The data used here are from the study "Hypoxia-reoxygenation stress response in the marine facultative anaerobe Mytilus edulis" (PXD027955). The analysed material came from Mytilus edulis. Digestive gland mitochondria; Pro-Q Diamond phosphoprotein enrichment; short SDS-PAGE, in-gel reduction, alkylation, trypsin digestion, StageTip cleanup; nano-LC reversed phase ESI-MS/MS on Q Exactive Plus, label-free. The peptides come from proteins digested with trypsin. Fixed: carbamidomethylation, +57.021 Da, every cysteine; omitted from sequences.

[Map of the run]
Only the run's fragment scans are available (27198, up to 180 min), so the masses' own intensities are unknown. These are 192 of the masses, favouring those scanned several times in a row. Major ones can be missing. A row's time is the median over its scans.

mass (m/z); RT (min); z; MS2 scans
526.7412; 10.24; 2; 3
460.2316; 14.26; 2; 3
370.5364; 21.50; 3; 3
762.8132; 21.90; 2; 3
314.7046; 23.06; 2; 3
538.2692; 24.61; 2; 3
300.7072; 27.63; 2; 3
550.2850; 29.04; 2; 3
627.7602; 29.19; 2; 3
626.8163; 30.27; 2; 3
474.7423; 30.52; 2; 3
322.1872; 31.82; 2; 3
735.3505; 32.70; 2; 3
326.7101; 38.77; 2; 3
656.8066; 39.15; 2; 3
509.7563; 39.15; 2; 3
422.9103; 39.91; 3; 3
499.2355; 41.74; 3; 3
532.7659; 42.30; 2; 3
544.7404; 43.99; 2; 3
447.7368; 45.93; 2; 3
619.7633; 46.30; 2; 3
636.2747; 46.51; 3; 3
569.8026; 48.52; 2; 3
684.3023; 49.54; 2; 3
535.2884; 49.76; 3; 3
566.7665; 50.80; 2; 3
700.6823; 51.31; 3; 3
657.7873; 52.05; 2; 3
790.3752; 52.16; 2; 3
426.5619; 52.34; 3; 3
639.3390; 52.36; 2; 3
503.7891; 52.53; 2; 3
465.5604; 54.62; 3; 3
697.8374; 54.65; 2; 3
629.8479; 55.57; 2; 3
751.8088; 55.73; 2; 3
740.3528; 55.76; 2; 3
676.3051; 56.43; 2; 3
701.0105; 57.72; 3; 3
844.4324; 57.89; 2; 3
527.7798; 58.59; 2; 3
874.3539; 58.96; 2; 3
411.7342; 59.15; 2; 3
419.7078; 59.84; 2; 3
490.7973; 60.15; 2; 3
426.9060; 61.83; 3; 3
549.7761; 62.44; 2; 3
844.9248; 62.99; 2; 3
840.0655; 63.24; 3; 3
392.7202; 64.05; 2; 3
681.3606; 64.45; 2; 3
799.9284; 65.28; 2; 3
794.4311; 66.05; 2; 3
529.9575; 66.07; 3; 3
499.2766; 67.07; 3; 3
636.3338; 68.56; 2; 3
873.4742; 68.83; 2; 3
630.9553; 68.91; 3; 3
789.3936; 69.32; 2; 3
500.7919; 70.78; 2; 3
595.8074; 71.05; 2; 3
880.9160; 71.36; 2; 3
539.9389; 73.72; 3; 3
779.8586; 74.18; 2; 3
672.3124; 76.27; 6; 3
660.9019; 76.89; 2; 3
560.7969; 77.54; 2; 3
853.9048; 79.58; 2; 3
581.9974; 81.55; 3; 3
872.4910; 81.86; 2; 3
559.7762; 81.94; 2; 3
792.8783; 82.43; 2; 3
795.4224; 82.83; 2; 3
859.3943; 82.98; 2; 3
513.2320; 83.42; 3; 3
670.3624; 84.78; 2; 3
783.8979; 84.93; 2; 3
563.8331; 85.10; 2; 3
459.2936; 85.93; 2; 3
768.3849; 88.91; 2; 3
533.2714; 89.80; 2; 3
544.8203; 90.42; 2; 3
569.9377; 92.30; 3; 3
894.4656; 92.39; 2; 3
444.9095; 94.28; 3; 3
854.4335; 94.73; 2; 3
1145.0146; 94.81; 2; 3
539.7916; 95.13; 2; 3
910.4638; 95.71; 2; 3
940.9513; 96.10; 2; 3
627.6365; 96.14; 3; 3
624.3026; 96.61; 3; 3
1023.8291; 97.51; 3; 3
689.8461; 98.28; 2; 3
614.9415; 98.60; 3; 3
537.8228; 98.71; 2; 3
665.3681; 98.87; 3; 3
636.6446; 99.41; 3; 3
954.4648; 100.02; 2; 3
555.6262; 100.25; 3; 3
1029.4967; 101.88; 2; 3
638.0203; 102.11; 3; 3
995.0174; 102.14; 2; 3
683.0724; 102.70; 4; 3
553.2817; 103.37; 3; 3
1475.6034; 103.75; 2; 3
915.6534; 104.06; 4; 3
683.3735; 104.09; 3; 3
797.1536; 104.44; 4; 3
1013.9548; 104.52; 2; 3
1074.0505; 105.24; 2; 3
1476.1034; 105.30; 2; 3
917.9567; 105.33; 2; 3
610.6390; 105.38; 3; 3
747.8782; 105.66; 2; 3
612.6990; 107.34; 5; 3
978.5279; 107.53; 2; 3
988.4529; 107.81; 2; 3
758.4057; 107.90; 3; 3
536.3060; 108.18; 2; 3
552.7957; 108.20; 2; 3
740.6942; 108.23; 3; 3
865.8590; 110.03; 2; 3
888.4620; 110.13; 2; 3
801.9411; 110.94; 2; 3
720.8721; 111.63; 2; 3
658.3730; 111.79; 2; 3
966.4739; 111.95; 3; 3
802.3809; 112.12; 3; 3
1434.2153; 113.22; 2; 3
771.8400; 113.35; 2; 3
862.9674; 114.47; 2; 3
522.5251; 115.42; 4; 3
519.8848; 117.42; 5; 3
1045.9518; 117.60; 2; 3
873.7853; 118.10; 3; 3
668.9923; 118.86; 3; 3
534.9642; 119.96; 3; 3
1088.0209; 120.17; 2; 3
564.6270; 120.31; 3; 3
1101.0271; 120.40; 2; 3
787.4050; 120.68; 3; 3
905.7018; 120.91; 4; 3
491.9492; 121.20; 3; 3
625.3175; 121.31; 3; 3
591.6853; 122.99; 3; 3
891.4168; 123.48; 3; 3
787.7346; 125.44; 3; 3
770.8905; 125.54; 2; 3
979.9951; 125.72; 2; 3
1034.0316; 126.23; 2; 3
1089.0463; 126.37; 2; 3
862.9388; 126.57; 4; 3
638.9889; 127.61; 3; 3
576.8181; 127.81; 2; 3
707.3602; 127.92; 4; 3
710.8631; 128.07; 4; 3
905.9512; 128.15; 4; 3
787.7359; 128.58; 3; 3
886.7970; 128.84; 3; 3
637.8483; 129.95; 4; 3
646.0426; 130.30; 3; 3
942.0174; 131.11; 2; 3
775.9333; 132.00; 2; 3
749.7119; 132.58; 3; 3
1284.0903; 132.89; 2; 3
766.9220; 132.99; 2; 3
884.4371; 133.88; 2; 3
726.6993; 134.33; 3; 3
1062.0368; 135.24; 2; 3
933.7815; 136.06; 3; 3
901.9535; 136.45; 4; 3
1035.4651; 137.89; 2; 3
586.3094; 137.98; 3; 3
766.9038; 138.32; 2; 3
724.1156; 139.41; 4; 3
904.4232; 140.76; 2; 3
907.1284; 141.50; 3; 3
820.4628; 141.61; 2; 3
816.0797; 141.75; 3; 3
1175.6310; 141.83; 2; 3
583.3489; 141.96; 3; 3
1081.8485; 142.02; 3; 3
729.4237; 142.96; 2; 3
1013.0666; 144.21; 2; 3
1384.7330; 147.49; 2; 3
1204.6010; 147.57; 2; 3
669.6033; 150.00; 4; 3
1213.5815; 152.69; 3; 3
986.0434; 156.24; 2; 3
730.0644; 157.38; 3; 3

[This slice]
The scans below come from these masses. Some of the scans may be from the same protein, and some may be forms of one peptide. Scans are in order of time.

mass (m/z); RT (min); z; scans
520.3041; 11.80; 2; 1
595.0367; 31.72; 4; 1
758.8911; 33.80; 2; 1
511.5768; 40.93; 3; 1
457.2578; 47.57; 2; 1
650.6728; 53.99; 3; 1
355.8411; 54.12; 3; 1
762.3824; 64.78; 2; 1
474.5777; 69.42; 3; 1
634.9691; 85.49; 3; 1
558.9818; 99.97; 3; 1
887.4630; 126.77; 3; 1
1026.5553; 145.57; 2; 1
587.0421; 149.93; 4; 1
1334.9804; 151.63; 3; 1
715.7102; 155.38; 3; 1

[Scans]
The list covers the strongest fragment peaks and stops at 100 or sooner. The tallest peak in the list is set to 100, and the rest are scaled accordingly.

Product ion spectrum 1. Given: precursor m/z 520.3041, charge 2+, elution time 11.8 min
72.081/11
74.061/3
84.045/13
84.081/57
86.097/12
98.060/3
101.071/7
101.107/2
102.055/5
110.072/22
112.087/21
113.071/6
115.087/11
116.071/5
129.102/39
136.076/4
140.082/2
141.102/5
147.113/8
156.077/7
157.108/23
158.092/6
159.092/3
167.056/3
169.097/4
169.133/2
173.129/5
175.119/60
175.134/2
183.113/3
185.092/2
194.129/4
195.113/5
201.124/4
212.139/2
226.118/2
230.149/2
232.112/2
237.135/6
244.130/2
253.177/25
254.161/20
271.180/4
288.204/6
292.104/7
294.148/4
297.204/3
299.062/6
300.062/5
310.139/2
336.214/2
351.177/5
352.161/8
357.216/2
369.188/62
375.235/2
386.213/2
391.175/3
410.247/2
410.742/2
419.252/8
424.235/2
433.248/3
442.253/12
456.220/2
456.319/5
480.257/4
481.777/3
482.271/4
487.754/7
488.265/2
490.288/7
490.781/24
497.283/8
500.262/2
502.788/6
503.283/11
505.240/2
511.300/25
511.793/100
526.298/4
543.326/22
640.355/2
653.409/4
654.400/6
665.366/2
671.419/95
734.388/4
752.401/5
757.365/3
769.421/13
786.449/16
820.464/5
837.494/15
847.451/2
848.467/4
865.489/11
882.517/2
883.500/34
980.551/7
Labelled peaks: y1 +R at 175.119, y2 +L at 288.204, y3 +S at 375.235, y5 +PA at 543.326, y6 +K at 671.419, y6++ at 336.214, y7 +D at 786.449, y8 +P at 883.500, y8++ at 442.253, b2 +RP at 254.161, b3 +D at 369.188, b4 +K at 497.283, b6 +PA at 665.366, b7 +S at 752.401, b8 +L at 865.489, b8++ at 433.248, y1-H2O at 157.108, y1-NH3 at 158.092, y5-NH3 at 526.298, y6-H2O at 653.409, y6-NH3 at 654.400, y7-NH3 at 769.421, b2-NH3 at 237.135, b3-H2O at 351.177, b3-NH3 at 352.161, b4-NH3 at 480.257, b7-H2O at 734.388, b8-NH3 at 848.467, a8 at 837.494, precursor-H2O++ at 511.300, precursor-NH3++ at 511.793, PA-CO internal at 141.102, PA internal at 169.097, SL-CO internal at 173.129, SL-H2O internal at 183.113, SL internal at 201.124, DK internal at 244.130, imm(K-NH3) at 84.081, imm(L/I) at 86.097, imm(K) at 101.107, imm(R-NH3) at 112.087
Leading candidate: RPDKPASLR (99%)
Protein: 1,4-alpha-glucan branching enzyme (MEDL_23370, A0A8S3RKR2)

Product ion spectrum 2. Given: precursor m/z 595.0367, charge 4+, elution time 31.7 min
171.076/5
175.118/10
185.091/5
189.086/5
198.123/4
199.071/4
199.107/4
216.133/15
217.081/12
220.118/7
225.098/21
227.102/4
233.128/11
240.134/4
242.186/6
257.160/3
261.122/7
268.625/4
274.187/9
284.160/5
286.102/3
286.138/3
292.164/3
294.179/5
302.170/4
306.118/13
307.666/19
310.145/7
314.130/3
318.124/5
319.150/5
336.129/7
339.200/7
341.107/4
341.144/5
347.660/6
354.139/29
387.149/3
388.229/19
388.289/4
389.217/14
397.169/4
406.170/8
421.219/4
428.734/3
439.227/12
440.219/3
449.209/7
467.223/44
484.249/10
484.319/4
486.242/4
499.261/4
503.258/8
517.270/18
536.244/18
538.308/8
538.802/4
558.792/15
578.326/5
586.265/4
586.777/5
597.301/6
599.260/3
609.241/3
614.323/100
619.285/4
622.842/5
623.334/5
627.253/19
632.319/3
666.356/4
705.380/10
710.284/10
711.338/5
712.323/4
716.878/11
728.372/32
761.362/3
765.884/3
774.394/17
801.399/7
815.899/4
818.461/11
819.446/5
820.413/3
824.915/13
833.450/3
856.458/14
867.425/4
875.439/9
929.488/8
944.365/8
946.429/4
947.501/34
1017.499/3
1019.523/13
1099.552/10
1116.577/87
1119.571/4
Labelled peaks: -
Leading candidate: no reliable match

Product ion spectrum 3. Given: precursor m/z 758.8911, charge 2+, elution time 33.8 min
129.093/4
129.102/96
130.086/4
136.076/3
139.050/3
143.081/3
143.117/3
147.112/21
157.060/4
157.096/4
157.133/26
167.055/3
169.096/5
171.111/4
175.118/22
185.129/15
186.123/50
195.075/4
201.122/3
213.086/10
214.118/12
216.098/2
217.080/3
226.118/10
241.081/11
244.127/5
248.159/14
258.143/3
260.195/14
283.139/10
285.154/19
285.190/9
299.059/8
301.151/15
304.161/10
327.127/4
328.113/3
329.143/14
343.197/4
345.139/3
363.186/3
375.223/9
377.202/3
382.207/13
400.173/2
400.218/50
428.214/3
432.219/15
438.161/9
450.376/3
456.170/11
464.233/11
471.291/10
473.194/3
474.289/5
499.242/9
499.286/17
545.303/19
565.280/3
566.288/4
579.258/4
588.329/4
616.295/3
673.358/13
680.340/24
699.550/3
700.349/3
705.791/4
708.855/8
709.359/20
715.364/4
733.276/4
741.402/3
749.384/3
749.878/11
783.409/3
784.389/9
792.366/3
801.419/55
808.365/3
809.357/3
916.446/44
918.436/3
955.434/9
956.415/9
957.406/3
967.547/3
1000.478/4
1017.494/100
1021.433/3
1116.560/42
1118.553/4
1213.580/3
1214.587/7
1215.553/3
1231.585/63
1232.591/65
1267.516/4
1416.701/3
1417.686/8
Labelled peaks: y1 +R at 175.118, y2 +E at 304.161, y3 +Q at 432.219, y4 +L at 545.303, y5 +Q at 673.358, y6 +Q at 801.419, y7 +D at 916.446, y8 +T at 1017.494, y9 +V at 1116.560, y10 +D at 1231.585, y10++ at 616.295, y11++ +K at 680.340, y12 +G at 1416.701, y12++ at 708.855, b2 +VG at 157.096, b3 +K at 285.190, b4 +D at 400.218, b5 +V at 499.286, b7 +TD at 715.364, y6-H2O at 783.409, y6-NH3 at 784.389, y10-H2O at 1213.580, y12-NH3++ at 700.349, b4-H2O at 382.207, a2 at 129.102, a5 at 471.291, precursor-H2O++ at 749.384, precursor-NH3++ at 749.878, GK internal at 186.123, VT internal at 201.122, TD internal at 217.080, KD internal at 244.127, GKD internal at 301.151, TDQ-H2O internal at 327.127, KDV internal at 343.197, TDQ internal at 345.139, TDQQ internal at 473.194, y12++ iso1 at 709.359, y10-H2O iso1 at 1214.587, y10 iso1 at 1232.591
Leading candidate: VGKDVTDQQLQER via the M+1 peak (99%)
Protein: long-chain-fatty-acid--CoA ligase (MEDL_51885, A0A8S3UBC2)

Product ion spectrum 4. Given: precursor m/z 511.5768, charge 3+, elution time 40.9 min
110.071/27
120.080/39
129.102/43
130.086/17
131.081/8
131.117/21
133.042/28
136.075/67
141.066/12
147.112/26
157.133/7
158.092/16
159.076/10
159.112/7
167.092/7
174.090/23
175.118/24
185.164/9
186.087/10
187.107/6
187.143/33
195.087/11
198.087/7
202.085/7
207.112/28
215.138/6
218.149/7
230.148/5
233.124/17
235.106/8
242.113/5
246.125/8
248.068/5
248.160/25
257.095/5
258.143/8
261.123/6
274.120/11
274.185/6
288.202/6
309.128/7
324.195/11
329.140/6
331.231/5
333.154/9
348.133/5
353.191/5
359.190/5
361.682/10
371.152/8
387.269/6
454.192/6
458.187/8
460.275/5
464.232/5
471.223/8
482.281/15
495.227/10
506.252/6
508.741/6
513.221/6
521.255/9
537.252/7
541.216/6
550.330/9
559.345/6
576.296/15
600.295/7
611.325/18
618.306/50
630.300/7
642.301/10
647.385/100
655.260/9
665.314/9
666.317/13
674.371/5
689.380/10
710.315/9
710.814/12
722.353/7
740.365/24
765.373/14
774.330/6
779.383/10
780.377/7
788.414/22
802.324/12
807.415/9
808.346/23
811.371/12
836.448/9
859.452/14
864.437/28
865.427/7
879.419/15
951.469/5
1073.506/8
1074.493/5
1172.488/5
Labelled peaks: y1 +K at 147.112, y2 +T at 248.160, y4 +SE at 464.232, y5 +G at 521.255, y6 +P at 618.306, y7 +F at 765.373, y8 +N at 879.419, y9++ +H at 508.741, y10 +G at 1073.506, y10++ at 537.252, y12++ +SV at 630.300, y13++ +C at 710.315, b2 +IC at 274.120, y1-H2O at 129.102, y1-NH3 at 130.086, y2-H2O at 230.148, y3-H2O at 359.190, y6-H2O at 600.295, a2 at 246.125, a3 at 333.154, PGS internal at 242.113, GHN internal at 309.128, PGSE internal at 371.152, imm(H) at 110.071, imm(F) at 120.080, imm(C(cam)) at 133.042, y13++ iso1 at 710.814
Leading candidate: ICSVGHNFPGSETK (99%)
Protein: long-chain-fatty-acid--CoA ligase (MEDL_51885, A0A8S3UBC2)

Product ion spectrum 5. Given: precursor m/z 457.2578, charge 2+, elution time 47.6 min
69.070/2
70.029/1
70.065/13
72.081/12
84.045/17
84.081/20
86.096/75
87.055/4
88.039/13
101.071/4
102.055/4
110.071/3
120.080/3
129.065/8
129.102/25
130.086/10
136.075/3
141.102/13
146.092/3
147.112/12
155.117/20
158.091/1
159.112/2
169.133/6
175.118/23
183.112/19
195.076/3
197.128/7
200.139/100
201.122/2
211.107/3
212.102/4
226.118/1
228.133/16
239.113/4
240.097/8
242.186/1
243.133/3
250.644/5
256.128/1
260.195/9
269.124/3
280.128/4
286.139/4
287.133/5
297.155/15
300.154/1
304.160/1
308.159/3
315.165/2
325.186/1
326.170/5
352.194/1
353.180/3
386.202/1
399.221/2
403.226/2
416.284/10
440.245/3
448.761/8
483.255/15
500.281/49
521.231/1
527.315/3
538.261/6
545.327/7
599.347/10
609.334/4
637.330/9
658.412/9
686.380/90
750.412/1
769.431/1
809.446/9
Labelled peaks: y1 +R at 175.118, y2 +E at 304.160, y3 +V at 403.226, y4 +P at 500.281, y4++ at 250.644, y5 +V at 599.347, y6 +S at 686.380, b2 +NI at 228.133, b3 +S at 315.165, y1-NH3 at 158.091, y2-NH3 at 287.133, y3-NH3 at 386.202, y4-NH3 at 483.255, b2-NH3 at 211.107, b3-H2O at 297.155, a1 at 87.055, a2 at 200.139, VP-CO internal at 169.133, IS-H2O internal at 183.112, VP internal at 197.128, IS internal at 201.122, PVE-H2O internal at 308.159, PVE internal at 326.170, imm(P) at 70.065, imm(V) at 72.081, imm(E-H2O) at 84.045, imm(L/I) at 86.096, imm(E) at 102.055
Leading candidate: NISVPVER (99%)
Protein: Peroxisomal membrane protein PEX16 (MEDL_2328, A0A8S3PVE6)

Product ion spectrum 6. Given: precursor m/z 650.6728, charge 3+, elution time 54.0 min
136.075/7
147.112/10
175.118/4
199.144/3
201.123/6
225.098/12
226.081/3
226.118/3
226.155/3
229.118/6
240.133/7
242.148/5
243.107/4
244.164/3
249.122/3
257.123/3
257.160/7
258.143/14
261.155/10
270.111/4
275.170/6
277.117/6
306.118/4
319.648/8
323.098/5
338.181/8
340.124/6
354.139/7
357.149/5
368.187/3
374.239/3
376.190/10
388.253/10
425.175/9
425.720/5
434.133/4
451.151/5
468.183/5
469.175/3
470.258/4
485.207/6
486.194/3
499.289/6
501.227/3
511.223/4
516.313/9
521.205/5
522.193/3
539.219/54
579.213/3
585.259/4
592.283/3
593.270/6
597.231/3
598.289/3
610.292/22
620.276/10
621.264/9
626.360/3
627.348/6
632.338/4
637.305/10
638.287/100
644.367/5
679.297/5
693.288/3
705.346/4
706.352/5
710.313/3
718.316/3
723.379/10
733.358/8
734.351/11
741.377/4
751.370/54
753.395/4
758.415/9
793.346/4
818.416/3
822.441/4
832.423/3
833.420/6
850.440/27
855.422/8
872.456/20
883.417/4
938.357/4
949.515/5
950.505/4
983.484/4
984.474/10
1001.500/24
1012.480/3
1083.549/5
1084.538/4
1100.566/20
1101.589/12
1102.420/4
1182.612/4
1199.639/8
Labelled peaks: y1 +K at 147.112, y2 +Q at 275.170, y3 +L at 388.253, y4 +Q at 516.313, y5 +Q at 644.367, y6 +N at 758.415, y7 +N at 872.456, y8 +E at 1001.500, y9 +V at 1100.566, y10 +V at 1199.639, b2 +HS at 225.098, b3 +E at 354.139, b4 +A at 425.175, b5 +N at 539.219, b5++ at 270.111, b6 +V at 638.287, b6++ at 319.648, b7 +L at 751.370, b7++ at 376.190, b8 +V at 850.440, b8++ at 425.720, b9 +V at 949.515, y2-H2O at 257.160, y2-NH3 at 258.143, y4-NH3 at 499.289, y5-NH3 at 627.348, y7-NH3 at 855.422, y8-H2O at 983.484, y8-NH3 at 984.474, y9-NH3 at 1083.549, y10-NH3 at 1182.612, b5-H2O at 521.205, b5-NH3 at 522.193, b6-H2O at 620.276, b6-NH3 at 621.264, b7-H2O at 733.358, b7-NH3 at 734.351, b8-H2O at 832.423, b8-NH3 at 833.420, a5 at 511.223, a6 at 610.292, a7 at 723.379, a8 at 822.441, VV internal at 199.144, VE-CO internal at 201.123, VE internal at 229.118, QL internal at 242.148, NQ internal at 243.107, QQ internal at 257.123, NNQ internal at 357.149, NNQQ internal at 485.207, ENNQ internal at 486.194
Leading candidate: HSEANVLVVENNQQLQK (99%)
Protein: long-chain-fatty-acid--CoA ligase (MEDL_51885, A0A8S3UBC2)

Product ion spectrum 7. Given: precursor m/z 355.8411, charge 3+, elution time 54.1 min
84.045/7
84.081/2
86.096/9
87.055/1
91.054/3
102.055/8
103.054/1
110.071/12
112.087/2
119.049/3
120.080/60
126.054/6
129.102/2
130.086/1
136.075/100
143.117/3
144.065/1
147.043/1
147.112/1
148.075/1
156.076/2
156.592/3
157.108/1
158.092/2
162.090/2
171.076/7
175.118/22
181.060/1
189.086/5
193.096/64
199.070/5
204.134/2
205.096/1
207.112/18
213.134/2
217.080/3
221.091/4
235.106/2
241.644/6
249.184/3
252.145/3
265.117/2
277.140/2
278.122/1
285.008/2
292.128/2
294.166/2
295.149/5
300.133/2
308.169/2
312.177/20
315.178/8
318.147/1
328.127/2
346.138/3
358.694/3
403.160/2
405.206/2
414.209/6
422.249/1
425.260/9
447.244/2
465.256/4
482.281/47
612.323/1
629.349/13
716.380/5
Labelled peaks: y1 +R at 175.118, y2 +H at 312.177, y2++ at 156.592, y3 +L at 425.260, y3++ at 213.134, y4 +G at 482.281, y4++ at 241.644, y5 +F at 629.349, y5++ at 315.178, y6 +S at 716.380, y6++ at 358.694, b2 +GY at 221.091, y1-H2O at 157.108, y1-NH3 at 158.092, y2-H2O at 294.166, y2-NH3 at 295.149, y4-NH3 at 465.256, y5-NH3 at 612.323, y7-H2O++ at 414.209, a2 at 193.096, ES-CO internal at 189.086, ES-H2O internal at 199.070, FG internal at 205.096, SF-CO internal at 207.112, ES internal at 217.080, SF internal at 235.106, SFG internal at 292.128, GLH internal at 308.169, imm(E-H2O) at 84.045, imm(L/I) at 86.096, imm(E) at 102.055, imm(H) at 110.071, imm(R-NH3) at 112.087, imm(F) at 120.080, imm(Y) at 136.075
Leading candidate: GYESFGLHR (99%)
Protein: 1,4-alpha-glucan branching enzyme (MEDL_23370, A0A8S3RKR2)

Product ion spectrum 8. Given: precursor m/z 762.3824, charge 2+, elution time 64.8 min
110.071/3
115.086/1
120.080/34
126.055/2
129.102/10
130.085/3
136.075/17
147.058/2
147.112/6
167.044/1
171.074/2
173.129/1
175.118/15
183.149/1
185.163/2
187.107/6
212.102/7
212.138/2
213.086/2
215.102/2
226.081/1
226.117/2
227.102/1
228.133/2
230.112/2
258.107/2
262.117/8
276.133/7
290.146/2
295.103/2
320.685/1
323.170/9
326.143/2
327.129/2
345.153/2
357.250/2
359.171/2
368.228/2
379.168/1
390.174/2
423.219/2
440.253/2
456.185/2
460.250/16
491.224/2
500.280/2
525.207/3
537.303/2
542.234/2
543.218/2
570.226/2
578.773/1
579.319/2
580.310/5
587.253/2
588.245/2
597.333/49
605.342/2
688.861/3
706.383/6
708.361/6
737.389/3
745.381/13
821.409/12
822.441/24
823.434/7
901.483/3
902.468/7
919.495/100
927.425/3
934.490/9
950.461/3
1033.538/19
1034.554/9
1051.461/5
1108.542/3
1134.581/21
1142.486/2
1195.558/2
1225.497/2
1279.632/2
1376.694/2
Labelled peaks: y1 +R at 175.118, y2 +D at 290.146, y4 +PL at 500.280, y5 +P at 597.333, y7 +PQ at 822.441, y8 +P at 919.495, y8++ at 460.250, y9 +N at 1033.538, y10 +T at 1134.581, b3 +GGF at 262.117, b4 +Q at 390.174, b5 +T at 491.224, b9 at 927.425, y5-H2O at 579.319, y5-NH3 at 580.310, y6-NH3 at 708.361, y8-H2O at 901.483, y8-NH3 at 902.468, b6-H2O at 587.253, NP internal at 212.102, PQ internal at 226.117, QT internal at 230.112, FQ internal at 276.133, PPQ internal at 323.170, PPLD internal at 423.219, imm(F) at 120.080
Leading candidate: GGFQTNPPQPPLDR (99%)
Protein: Peroxisomal membrane protein PEX16 (MEDL_2328, A0A8S3PVE6)

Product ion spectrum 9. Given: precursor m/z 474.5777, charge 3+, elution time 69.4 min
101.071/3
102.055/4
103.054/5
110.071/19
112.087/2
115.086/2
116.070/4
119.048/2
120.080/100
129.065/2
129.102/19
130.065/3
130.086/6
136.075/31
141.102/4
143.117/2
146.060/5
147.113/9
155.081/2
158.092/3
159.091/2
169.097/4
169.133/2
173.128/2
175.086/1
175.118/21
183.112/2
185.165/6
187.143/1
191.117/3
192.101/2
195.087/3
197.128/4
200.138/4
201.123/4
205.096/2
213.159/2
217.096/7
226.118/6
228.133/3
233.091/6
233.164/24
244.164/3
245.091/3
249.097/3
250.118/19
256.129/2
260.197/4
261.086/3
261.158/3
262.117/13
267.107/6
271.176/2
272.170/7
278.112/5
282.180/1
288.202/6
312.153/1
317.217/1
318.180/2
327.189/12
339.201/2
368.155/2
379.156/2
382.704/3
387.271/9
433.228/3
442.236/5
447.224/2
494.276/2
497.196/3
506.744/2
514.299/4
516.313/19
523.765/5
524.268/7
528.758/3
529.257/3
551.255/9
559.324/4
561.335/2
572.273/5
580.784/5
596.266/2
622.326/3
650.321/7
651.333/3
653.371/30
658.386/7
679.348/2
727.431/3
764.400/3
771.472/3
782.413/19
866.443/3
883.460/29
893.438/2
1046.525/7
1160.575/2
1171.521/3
Labelled peaks: y1 +R at 175.118, y2 +L at 288.202, y3 +V at 387.271, y4 +E at 516.313, y5 +H at 653.371, y5++ at 327.189, y6 +E at 782.413, y7 +T at 883.460, y7++ at 442.236, y8 +Y at 1046.525, y8++ at 523.765, y9 +N at 1160.575, y9++ at 580.784, b2 +LF at 261.158, y1-NH3 at 158.092, y2-NH3 at 271.176, y6-H2O at 764.400, y6-H2O++ at 382.704, y7-H2O++ at 433.228, y9-NH3++ at 572.273, a2 at 233.164, VL-CO internal at 185.165, VL internal at 213.159, EH-H2O internal at 249.097, NY-CO internal at 250.118, FN internal at 262.117, EH internal at 267.107, NY internal at 278.112, TEH internal at 368.155, TEHE internal at 497.196, imm(E) at 102.055, imm(H) at 110.071, imm(R-NH3) at 112.087, imm(F) at 120.080, imm(Y) at 136.075, y8++ iso1 at 524.268
Leading candidate: LFNYTEHEVLR via the M+1 peak (99%)
Protein: 1,4-alpha-glucan branching enzyme (MEDL_23370, A0A8S3RKR2)

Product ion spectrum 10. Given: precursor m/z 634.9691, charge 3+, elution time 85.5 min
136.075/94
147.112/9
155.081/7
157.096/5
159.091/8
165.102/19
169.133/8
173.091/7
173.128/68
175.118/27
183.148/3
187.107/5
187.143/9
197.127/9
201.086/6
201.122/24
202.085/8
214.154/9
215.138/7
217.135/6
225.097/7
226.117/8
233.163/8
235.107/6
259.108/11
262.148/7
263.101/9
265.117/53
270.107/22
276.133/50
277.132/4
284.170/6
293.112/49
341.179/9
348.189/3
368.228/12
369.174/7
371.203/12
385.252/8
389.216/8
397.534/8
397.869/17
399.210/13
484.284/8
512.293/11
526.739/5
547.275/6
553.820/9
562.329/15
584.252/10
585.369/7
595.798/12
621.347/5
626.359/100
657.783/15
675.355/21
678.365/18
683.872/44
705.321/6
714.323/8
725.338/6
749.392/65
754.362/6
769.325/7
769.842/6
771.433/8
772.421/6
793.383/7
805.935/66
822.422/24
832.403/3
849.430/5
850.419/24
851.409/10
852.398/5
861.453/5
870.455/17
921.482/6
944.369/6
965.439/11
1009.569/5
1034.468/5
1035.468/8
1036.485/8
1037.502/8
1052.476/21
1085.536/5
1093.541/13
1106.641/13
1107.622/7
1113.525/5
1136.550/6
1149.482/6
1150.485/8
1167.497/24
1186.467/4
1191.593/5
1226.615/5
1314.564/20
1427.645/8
Labelled peaks: y1 +K at 147.112, y2 +H at 284.170, y3 +S at 371.203, y4 +L at 484.284, y5 +H at 621.347, y6 +G at 678.365, y7 +D at 793.383, y8 +G at 850.419, y9 +D at 965.439, y10 +S at 1052.476, y10++ at 526.739, y11 +D at 1167.497, y11++ at 584.252, y12 +F at 1314.564, y12++ at 657.783, y13 +I at 1427.645, y13++ at 714.323, b2 +TV at 201.122, b3 +F at 348.189, y8-H2O at 832.403, y10-H2O at 1034.468, y11-H2O at 1149.482, y13-H2O++ at 705.321, y14-NH3++ at 769.842, b9-H2O at 1035.468, a2 at 173.128, FQI internal at 389.216, y11-H2O iso1 at 1150.485
Leading candidate: TVFQIFDSDGDGHLSHK (99%)
Protein: Calcium uptake protein 3, mitochondrial (MEDL_36488, A0A8S3SX08)

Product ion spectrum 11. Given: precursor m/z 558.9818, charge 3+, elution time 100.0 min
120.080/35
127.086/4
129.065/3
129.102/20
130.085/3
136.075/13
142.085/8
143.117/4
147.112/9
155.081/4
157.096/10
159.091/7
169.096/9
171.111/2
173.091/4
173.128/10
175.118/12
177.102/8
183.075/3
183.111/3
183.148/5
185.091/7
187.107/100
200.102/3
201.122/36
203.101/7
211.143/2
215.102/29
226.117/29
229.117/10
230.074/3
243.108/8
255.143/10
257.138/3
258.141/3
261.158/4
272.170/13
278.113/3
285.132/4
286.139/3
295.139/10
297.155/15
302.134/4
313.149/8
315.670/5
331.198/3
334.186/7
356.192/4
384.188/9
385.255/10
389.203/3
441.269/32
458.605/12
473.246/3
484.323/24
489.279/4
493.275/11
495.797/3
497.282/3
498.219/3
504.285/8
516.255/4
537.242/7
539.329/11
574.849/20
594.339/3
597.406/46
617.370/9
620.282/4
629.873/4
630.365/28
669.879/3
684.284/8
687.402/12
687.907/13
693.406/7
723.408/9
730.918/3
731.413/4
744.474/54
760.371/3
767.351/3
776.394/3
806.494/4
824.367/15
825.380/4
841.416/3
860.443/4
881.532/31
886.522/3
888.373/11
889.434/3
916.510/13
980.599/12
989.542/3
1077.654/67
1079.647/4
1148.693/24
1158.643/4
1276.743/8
Labelled peaks: y1 +R at 175.118, y2 +P at 272.170, y3 +I at 385.255, y4 +V at 484.323, y5 +L at 597.406, y6 +F at 744.474, y7 +H at 881.532, y7++ at 441.269, y8 +V at 980.599, y9 +P at 1077.654, y9++ at 539.329, y10 +A at 1148.693, y10++ at 574.849, y11 +Q at 1276.743, y12++ +P at 687.402, y12+++ at 458.605, y13++ +S at 730.918, b2 +DV at 215.102, b3 +S at 302.134, y2-NH3 at 255.143, y11-NH3++ at 630.365, b8-H2O at 776.394, a2 at 187.107, SP-CO internal at 157.096, AP internal at 169.096, IP-CO internal at 183.148, SP internal at 185.091, QA internal at 200.102, IP internal at 211.143, PQ internal at 226.117, HF-CO internal at 257.138, FL internal at 261.158, HF internal at 285.132, SPQ-H2O internal at 295.139, PQA internal at 297.155, SPQ internal at 313.149, PVH internal at 334.186, SPQA internal at 384.188, PQAPV internal at 493.275, VHFL internal at 497.282, PVHFL internal at 594.339, PVHFLV internal at 693.406, imm(F) at 120.080, y12++ iso1 at 687.907, y13++ iso1 at 731.413
Leading candidate: DVSPQAPVHFLVIPR (99%)
Protein: HIT domain-containing protein (MEDL_6986, A0A8S3Q5F4)

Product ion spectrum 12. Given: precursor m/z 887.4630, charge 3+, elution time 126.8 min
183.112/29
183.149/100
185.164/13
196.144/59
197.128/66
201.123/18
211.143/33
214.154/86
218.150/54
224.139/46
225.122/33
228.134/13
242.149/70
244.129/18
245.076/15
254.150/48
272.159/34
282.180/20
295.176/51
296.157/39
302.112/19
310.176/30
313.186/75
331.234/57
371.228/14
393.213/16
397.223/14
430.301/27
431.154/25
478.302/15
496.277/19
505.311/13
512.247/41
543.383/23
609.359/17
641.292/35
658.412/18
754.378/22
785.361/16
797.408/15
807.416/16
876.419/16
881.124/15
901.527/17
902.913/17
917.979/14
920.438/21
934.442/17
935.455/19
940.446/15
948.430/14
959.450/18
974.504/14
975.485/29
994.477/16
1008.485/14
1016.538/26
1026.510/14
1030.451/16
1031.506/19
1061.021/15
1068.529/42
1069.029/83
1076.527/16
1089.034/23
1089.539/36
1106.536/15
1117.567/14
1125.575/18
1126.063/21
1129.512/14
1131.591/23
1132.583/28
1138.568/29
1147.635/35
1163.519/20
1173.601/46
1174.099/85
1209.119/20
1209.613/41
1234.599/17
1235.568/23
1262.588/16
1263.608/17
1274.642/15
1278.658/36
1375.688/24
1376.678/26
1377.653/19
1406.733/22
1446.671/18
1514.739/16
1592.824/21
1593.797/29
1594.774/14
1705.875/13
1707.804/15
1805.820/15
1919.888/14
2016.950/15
Labelled peaks: -
Leading candidate: no confident match

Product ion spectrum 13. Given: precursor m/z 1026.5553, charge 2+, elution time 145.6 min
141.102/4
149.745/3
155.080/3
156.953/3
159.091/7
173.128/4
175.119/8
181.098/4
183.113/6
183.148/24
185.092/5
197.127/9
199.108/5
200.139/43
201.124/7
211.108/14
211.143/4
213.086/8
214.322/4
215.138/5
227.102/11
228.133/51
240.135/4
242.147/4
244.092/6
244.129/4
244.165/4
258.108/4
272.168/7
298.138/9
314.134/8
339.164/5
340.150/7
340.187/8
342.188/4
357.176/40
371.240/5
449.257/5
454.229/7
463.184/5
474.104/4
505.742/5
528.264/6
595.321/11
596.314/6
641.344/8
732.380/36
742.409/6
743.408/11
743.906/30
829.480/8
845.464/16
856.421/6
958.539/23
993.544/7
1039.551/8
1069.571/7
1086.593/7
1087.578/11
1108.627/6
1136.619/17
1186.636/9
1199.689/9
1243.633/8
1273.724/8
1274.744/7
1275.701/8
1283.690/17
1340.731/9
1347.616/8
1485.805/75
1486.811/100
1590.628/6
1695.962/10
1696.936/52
Labelled peaks: y2 +PK at 244.165, y5 +FFG at 595.321, y6 +H at 732.380, y7 +I at 845.464, y8 +L at 958.539, y11 +TTL at 1273.724, y13 +PD at 1485.805, y13++ at 743.408, b2 +NL at 228.133, b3 +E at 357.176, b4 +P at 454.229, b2-NH3 at 211.108, b3-H2O at 339.164, b3-NH3 at 340.150, a2 at 200.139, PDT internal at 314.134, LEP internal at 340.187, PDTTL internal at 528.264, PDTTLL internal at 641.344, y13 iso1 at 1486.811
Leading candidate: NLEPIPDTTLLIHFFGPK (90%)
Protein: Calcium uptake protein 3, mitochondrial (MEDL_36488, A0A8S3SX08)

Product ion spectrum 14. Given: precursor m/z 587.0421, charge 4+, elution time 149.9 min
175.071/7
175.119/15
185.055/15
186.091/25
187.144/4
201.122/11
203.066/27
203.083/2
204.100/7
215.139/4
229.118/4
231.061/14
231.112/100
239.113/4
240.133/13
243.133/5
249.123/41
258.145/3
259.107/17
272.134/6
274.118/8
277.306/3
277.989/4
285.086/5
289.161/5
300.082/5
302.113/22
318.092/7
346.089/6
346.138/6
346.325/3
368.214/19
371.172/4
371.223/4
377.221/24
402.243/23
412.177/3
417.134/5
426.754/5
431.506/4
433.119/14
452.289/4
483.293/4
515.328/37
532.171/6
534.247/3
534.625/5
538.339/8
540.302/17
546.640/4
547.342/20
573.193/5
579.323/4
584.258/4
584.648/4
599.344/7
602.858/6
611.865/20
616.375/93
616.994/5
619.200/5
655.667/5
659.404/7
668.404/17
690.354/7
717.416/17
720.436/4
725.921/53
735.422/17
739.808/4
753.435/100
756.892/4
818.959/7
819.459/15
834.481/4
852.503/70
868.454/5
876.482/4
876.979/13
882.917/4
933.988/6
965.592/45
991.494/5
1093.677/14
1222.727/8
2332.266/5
Labelled peaks: y1 +R at 175.119, y2 +N at 289.161, y3 +I at 402.243, y4 +L at 515.328, y5 +T at 616.375, y6 +H at 753.435, y6++ at 377.221, y7 +V at 852.503, y7++ at 426.754, y8 +L at 965.592, y8++ at 483.293, y9 +K at 1093.677, y9++ at 547.342, y10 +E at 1222.727, y10++ at 611.865, y11++ +L at 668.404, y12++ +D at 725.921, y13++ +W at 818.959, y14++ +D at 876.482, y14+++ at 584.648, y15++ +D at 933.988, y16++ +D at 991.494, y17+++ +S at 690.354, y2-NH3 at 272.134, y5-NH3 at 599.344, y6-H2O at 735.422, y6-H2O++ at 368.214, y9-H2O++ at 538.339, y10-H2O++ at 602.858, y11-H2O++ at 659.404, y12-NH3++ at 717.416, b2-H2O at 259.107, b3-H2O at 346.138, a2 at 249.123, SD-CO internal at 175.071, SD-H2O internal at 185.055, TL-CO internal at 187.144, DL-CO internal at 201.122, SD internal at 203.066, TL internal at 215.139, DL internal at 229.118, DD internal at 231.061, HT internal at 239.113, EK-H2O internal at 240.133, LE internal at 243.133, EK internal at 258.145, DW-CO internal at 274.118, SDD-H2O internal at 300.082, DW internal at 302.113, SDD internal at 318.092, DDD internal at 346.089, SDDD internal at 433.119
Leading candidate: EFSDDDWDLEKLVHTLINR (99%)
Protein: 1,4-alpha-glucan branching enzyme (MEDL_23370, A0A8S3RKR2)

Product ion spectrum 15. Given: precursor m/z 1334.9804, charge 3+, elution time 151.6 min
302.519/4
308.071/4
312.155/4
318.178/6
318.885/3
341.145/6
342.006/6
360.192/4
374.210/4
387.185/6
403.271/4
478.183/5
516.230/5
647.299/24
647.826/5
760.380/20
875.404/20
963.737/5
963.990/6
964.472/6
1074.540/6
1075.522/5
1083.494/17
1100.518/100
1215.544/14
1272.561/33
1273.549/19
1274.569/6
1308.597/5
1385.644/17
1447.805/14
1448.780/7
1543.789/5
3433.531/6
Labelled peaks: y5 at 647.299, y6 +L at 760.380, y7 +D at 875.404, y9 +PQ at 1100.518, y10 +D at 1215.544, y11 +G at 1272.561, y12 +I at 1385.644, b3 +LFG at 318.178, b12 at 1447.805, y3-H2O at 387.185, y4-NH3 at 516.230, y9-NH3 at 1083.494, CM[+15.9949] internal at 308.071, DPQ internal at 341.145
Leading candidate: LFGIESWKPYLLSGFADVSSLCM[+15.9949]IGDPQDLNQEEK (90%)
Protein: Peroxisomal membrane protein PEX16 (MEDL_2328, A0A8S3PVE6)

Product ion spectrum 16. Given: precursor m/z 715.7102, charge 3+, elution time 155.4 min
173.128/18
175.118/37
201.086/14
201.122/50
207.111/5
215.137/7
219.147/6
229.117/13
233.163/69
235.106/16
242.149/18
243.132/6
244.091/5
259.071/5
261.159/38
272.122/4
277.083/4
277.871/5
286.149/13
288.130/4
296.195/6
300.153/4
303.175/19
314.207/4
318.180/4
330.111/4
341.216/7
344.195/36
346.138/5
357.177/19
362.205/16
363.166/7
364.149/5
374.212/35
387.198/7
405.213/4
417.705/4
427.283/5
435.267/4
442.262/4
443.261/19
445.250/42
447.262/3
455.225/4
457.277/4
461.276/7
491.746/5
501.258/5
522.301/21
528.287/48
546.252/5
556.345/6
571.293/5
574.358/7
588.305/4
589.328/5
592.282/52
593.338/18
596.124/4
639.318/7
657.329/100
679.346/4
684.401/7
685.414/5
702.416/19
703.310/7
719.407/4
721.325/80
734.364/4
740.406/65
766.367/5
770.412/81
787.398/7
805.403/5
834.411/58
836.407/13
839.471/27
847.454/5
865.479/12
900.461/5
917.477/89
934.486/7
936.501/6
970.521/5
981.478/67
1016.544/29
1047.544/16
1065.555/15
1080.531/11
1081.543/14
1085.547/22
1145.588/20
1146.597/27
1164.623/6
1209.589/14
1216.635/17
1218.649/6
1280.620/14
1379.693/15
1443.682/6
Labelled peaks: y1 +R at 175.118, y2 +Q at 303.175, y3 +A at 374.212, y4 +A at 445.250, y5 +M[+15.9949] at 592.282, y6 +E at 721.325, y7 +L at 834.411, y7++ at 417.705, y8 +F at 981.478, y9 +V at 1080.531, y10 +E at 1209.589, y11 +A at 1280.620, y12 +Y at 1443.682, b2 +FL at 261.159, b3 +T at 362.205, b4 +V at 461.276, b5 +L at 574.358, b6 +Q at 702.416, b7 +Y at 865.479, b8 +A at 936.501, b9 +E at 1065.555, b10 +V at 1164.623, y2-NH3 at 286.149, y5-CH4SO at 528.287, y5-NH3++ at 288.130, y6-CH4SO at 657.329, y6-H2O at 703.310, y7-CH4SO at 770.412, y8-CH4SO at 917.477, y9-CH4SO at 1016.544, y10-CH4SO at 1145.588, y12-CH4SO at 1379.693, b3-H2O at 344.195, b4-H2O at 443.261, b5-H2O at 556.345, b6-H2O at 684.401, b9-H2O at 1047.544, a2 at 233.163, TV-CO internal at 173.128, AE internal at 201.086, TV internal at 201.122, YA-CO internal at 207.111, LT internal at 215.137, EV internal at 229.117, YA internal at 235.106, LQ internal at 242.149, LE internal at 243.132, EM[+15.9949]-H2O internal at 259.071, EM[+15.9949] internal at 277.083, LTV-H2O internal at 296.195, AEV internal at 300.153, LTV internal at 314.207, VLQ internal at 341.216, YAE-H2O internal at 346.138, QYA internal at 363.166, YAE internal at 364.149, LQY internal at 405.213, TVLQ internal at 442.262, y9 iso1 at 1081.543, y10-CH4SO iso1 at 1146.597
Leading candidate: FLTVLQYAEVFLEM[+15.9949]AAQR (90%)
Protein: Peroxisomal membrane protein PEX16 (MEDL_2328, A0A8S3PVE6)

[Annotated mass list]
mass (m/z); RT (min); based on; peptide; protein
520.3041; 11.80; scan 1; RPDKPASLR; 1,4-alpha-glucan branching enzyme (A0A8S3RKR2)
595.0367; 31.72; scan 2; no label; -
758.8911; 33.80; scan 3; VGKDVTDQQLQER via the M+1 peak; long-chain-fatty-acid--CoA ligase (A0A8S3UBC2)
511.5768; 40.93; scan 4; ICSVGHNFPGSETK; long-chain-fatty-acid--CoA ligase (A0A8S3UBC2)
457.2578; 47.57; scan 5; NISVPVER; Peroxisomal membrane protein PEX16 (A0A8S3PVE6)
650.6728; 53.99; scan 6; HSEANVLVVENNQQLQK; long-chain-fatty-acid--CoA ligase (A0A8S3UBC2)
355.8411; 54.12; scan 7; GYESFGLHR; 1,4-alpha-glucan branching enzyme (A0A8S3RKR2)
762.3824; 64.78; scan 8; GGFQTNPPQPPLDR; Peroxisomal membrane protein PEX16 (A0A8S3PVE6)
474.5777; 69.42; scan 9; LFNYTEHEVLR via the M+1 peak; 1,4-alpha-glucan branching enzyme (A0A8S3RKR2)
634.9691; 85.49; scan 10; TVFQIFDSDGDGHLSHK; Calcium uptake protein 3, mitochondrial (A0A8S3SX08)
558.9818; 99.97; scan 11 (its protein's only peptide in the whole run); DVSPQAPVHFLVIPR; HIT domain-containing protein (A0A8S3Q5F4) (rests on one peptide)
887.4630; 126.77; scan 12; no label; -
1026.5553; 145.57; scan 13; NLEPIPDTTLLIHFFGPK; Calcium uptake protein 3, mitochondrial (A0A8S3SX08)
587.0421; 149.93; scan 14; EFSDDDWDLEKLVHTLINR; 1,4-alpha-glucan branching enzyme (A0A8S3RKR2)
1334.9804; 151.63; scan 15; LFGIESWKPYLLSGFADVSSLCM[+15.9949]IGDPQDLNQEEK; Peroxisomal membrane protein PEX16 (A0A8S3PVE6)
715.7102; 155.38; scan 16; FLTVLQYAEVFLEM[+15.9949]AAQR; Peroxisomal membrane protein PEX16 (A0A8S3PVE6)

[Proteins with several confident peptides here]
- Scans 1, 7, 9 and 14: 4 peptides of 1,4-alpha-glucan branching enzyme (MEDL_23370, A0A8S3RKR2). These scans cover residues 57-65, 177-185, 314-324 and 437-455 of its 688 residues.
- Scans 3, 4 and 6: 3 peptides of long-chain-fatty-acid--CoA ligase (MEDL_51885, A0A8S3UBC2). These scans cover residues 427-443, 480-492 and 748-761 of its 2675 residues.
- Scans 5, 8, 15 and 16: 4 peptides of Peroxisomal membrane protein PEX16 (MEDL_2328, A0A8S3PVE6). These scans cover residues 79-86, 90-107, 138-151 and 254-288 of its 354 residues.
- Scans 10 and 13: 2 peptides of Calcium uptake protein 3, mitochondrial (MEDL_36488, A0A8S3SX08). These scans cover residues 276-293 and 1070-1086 of its 1125 residues.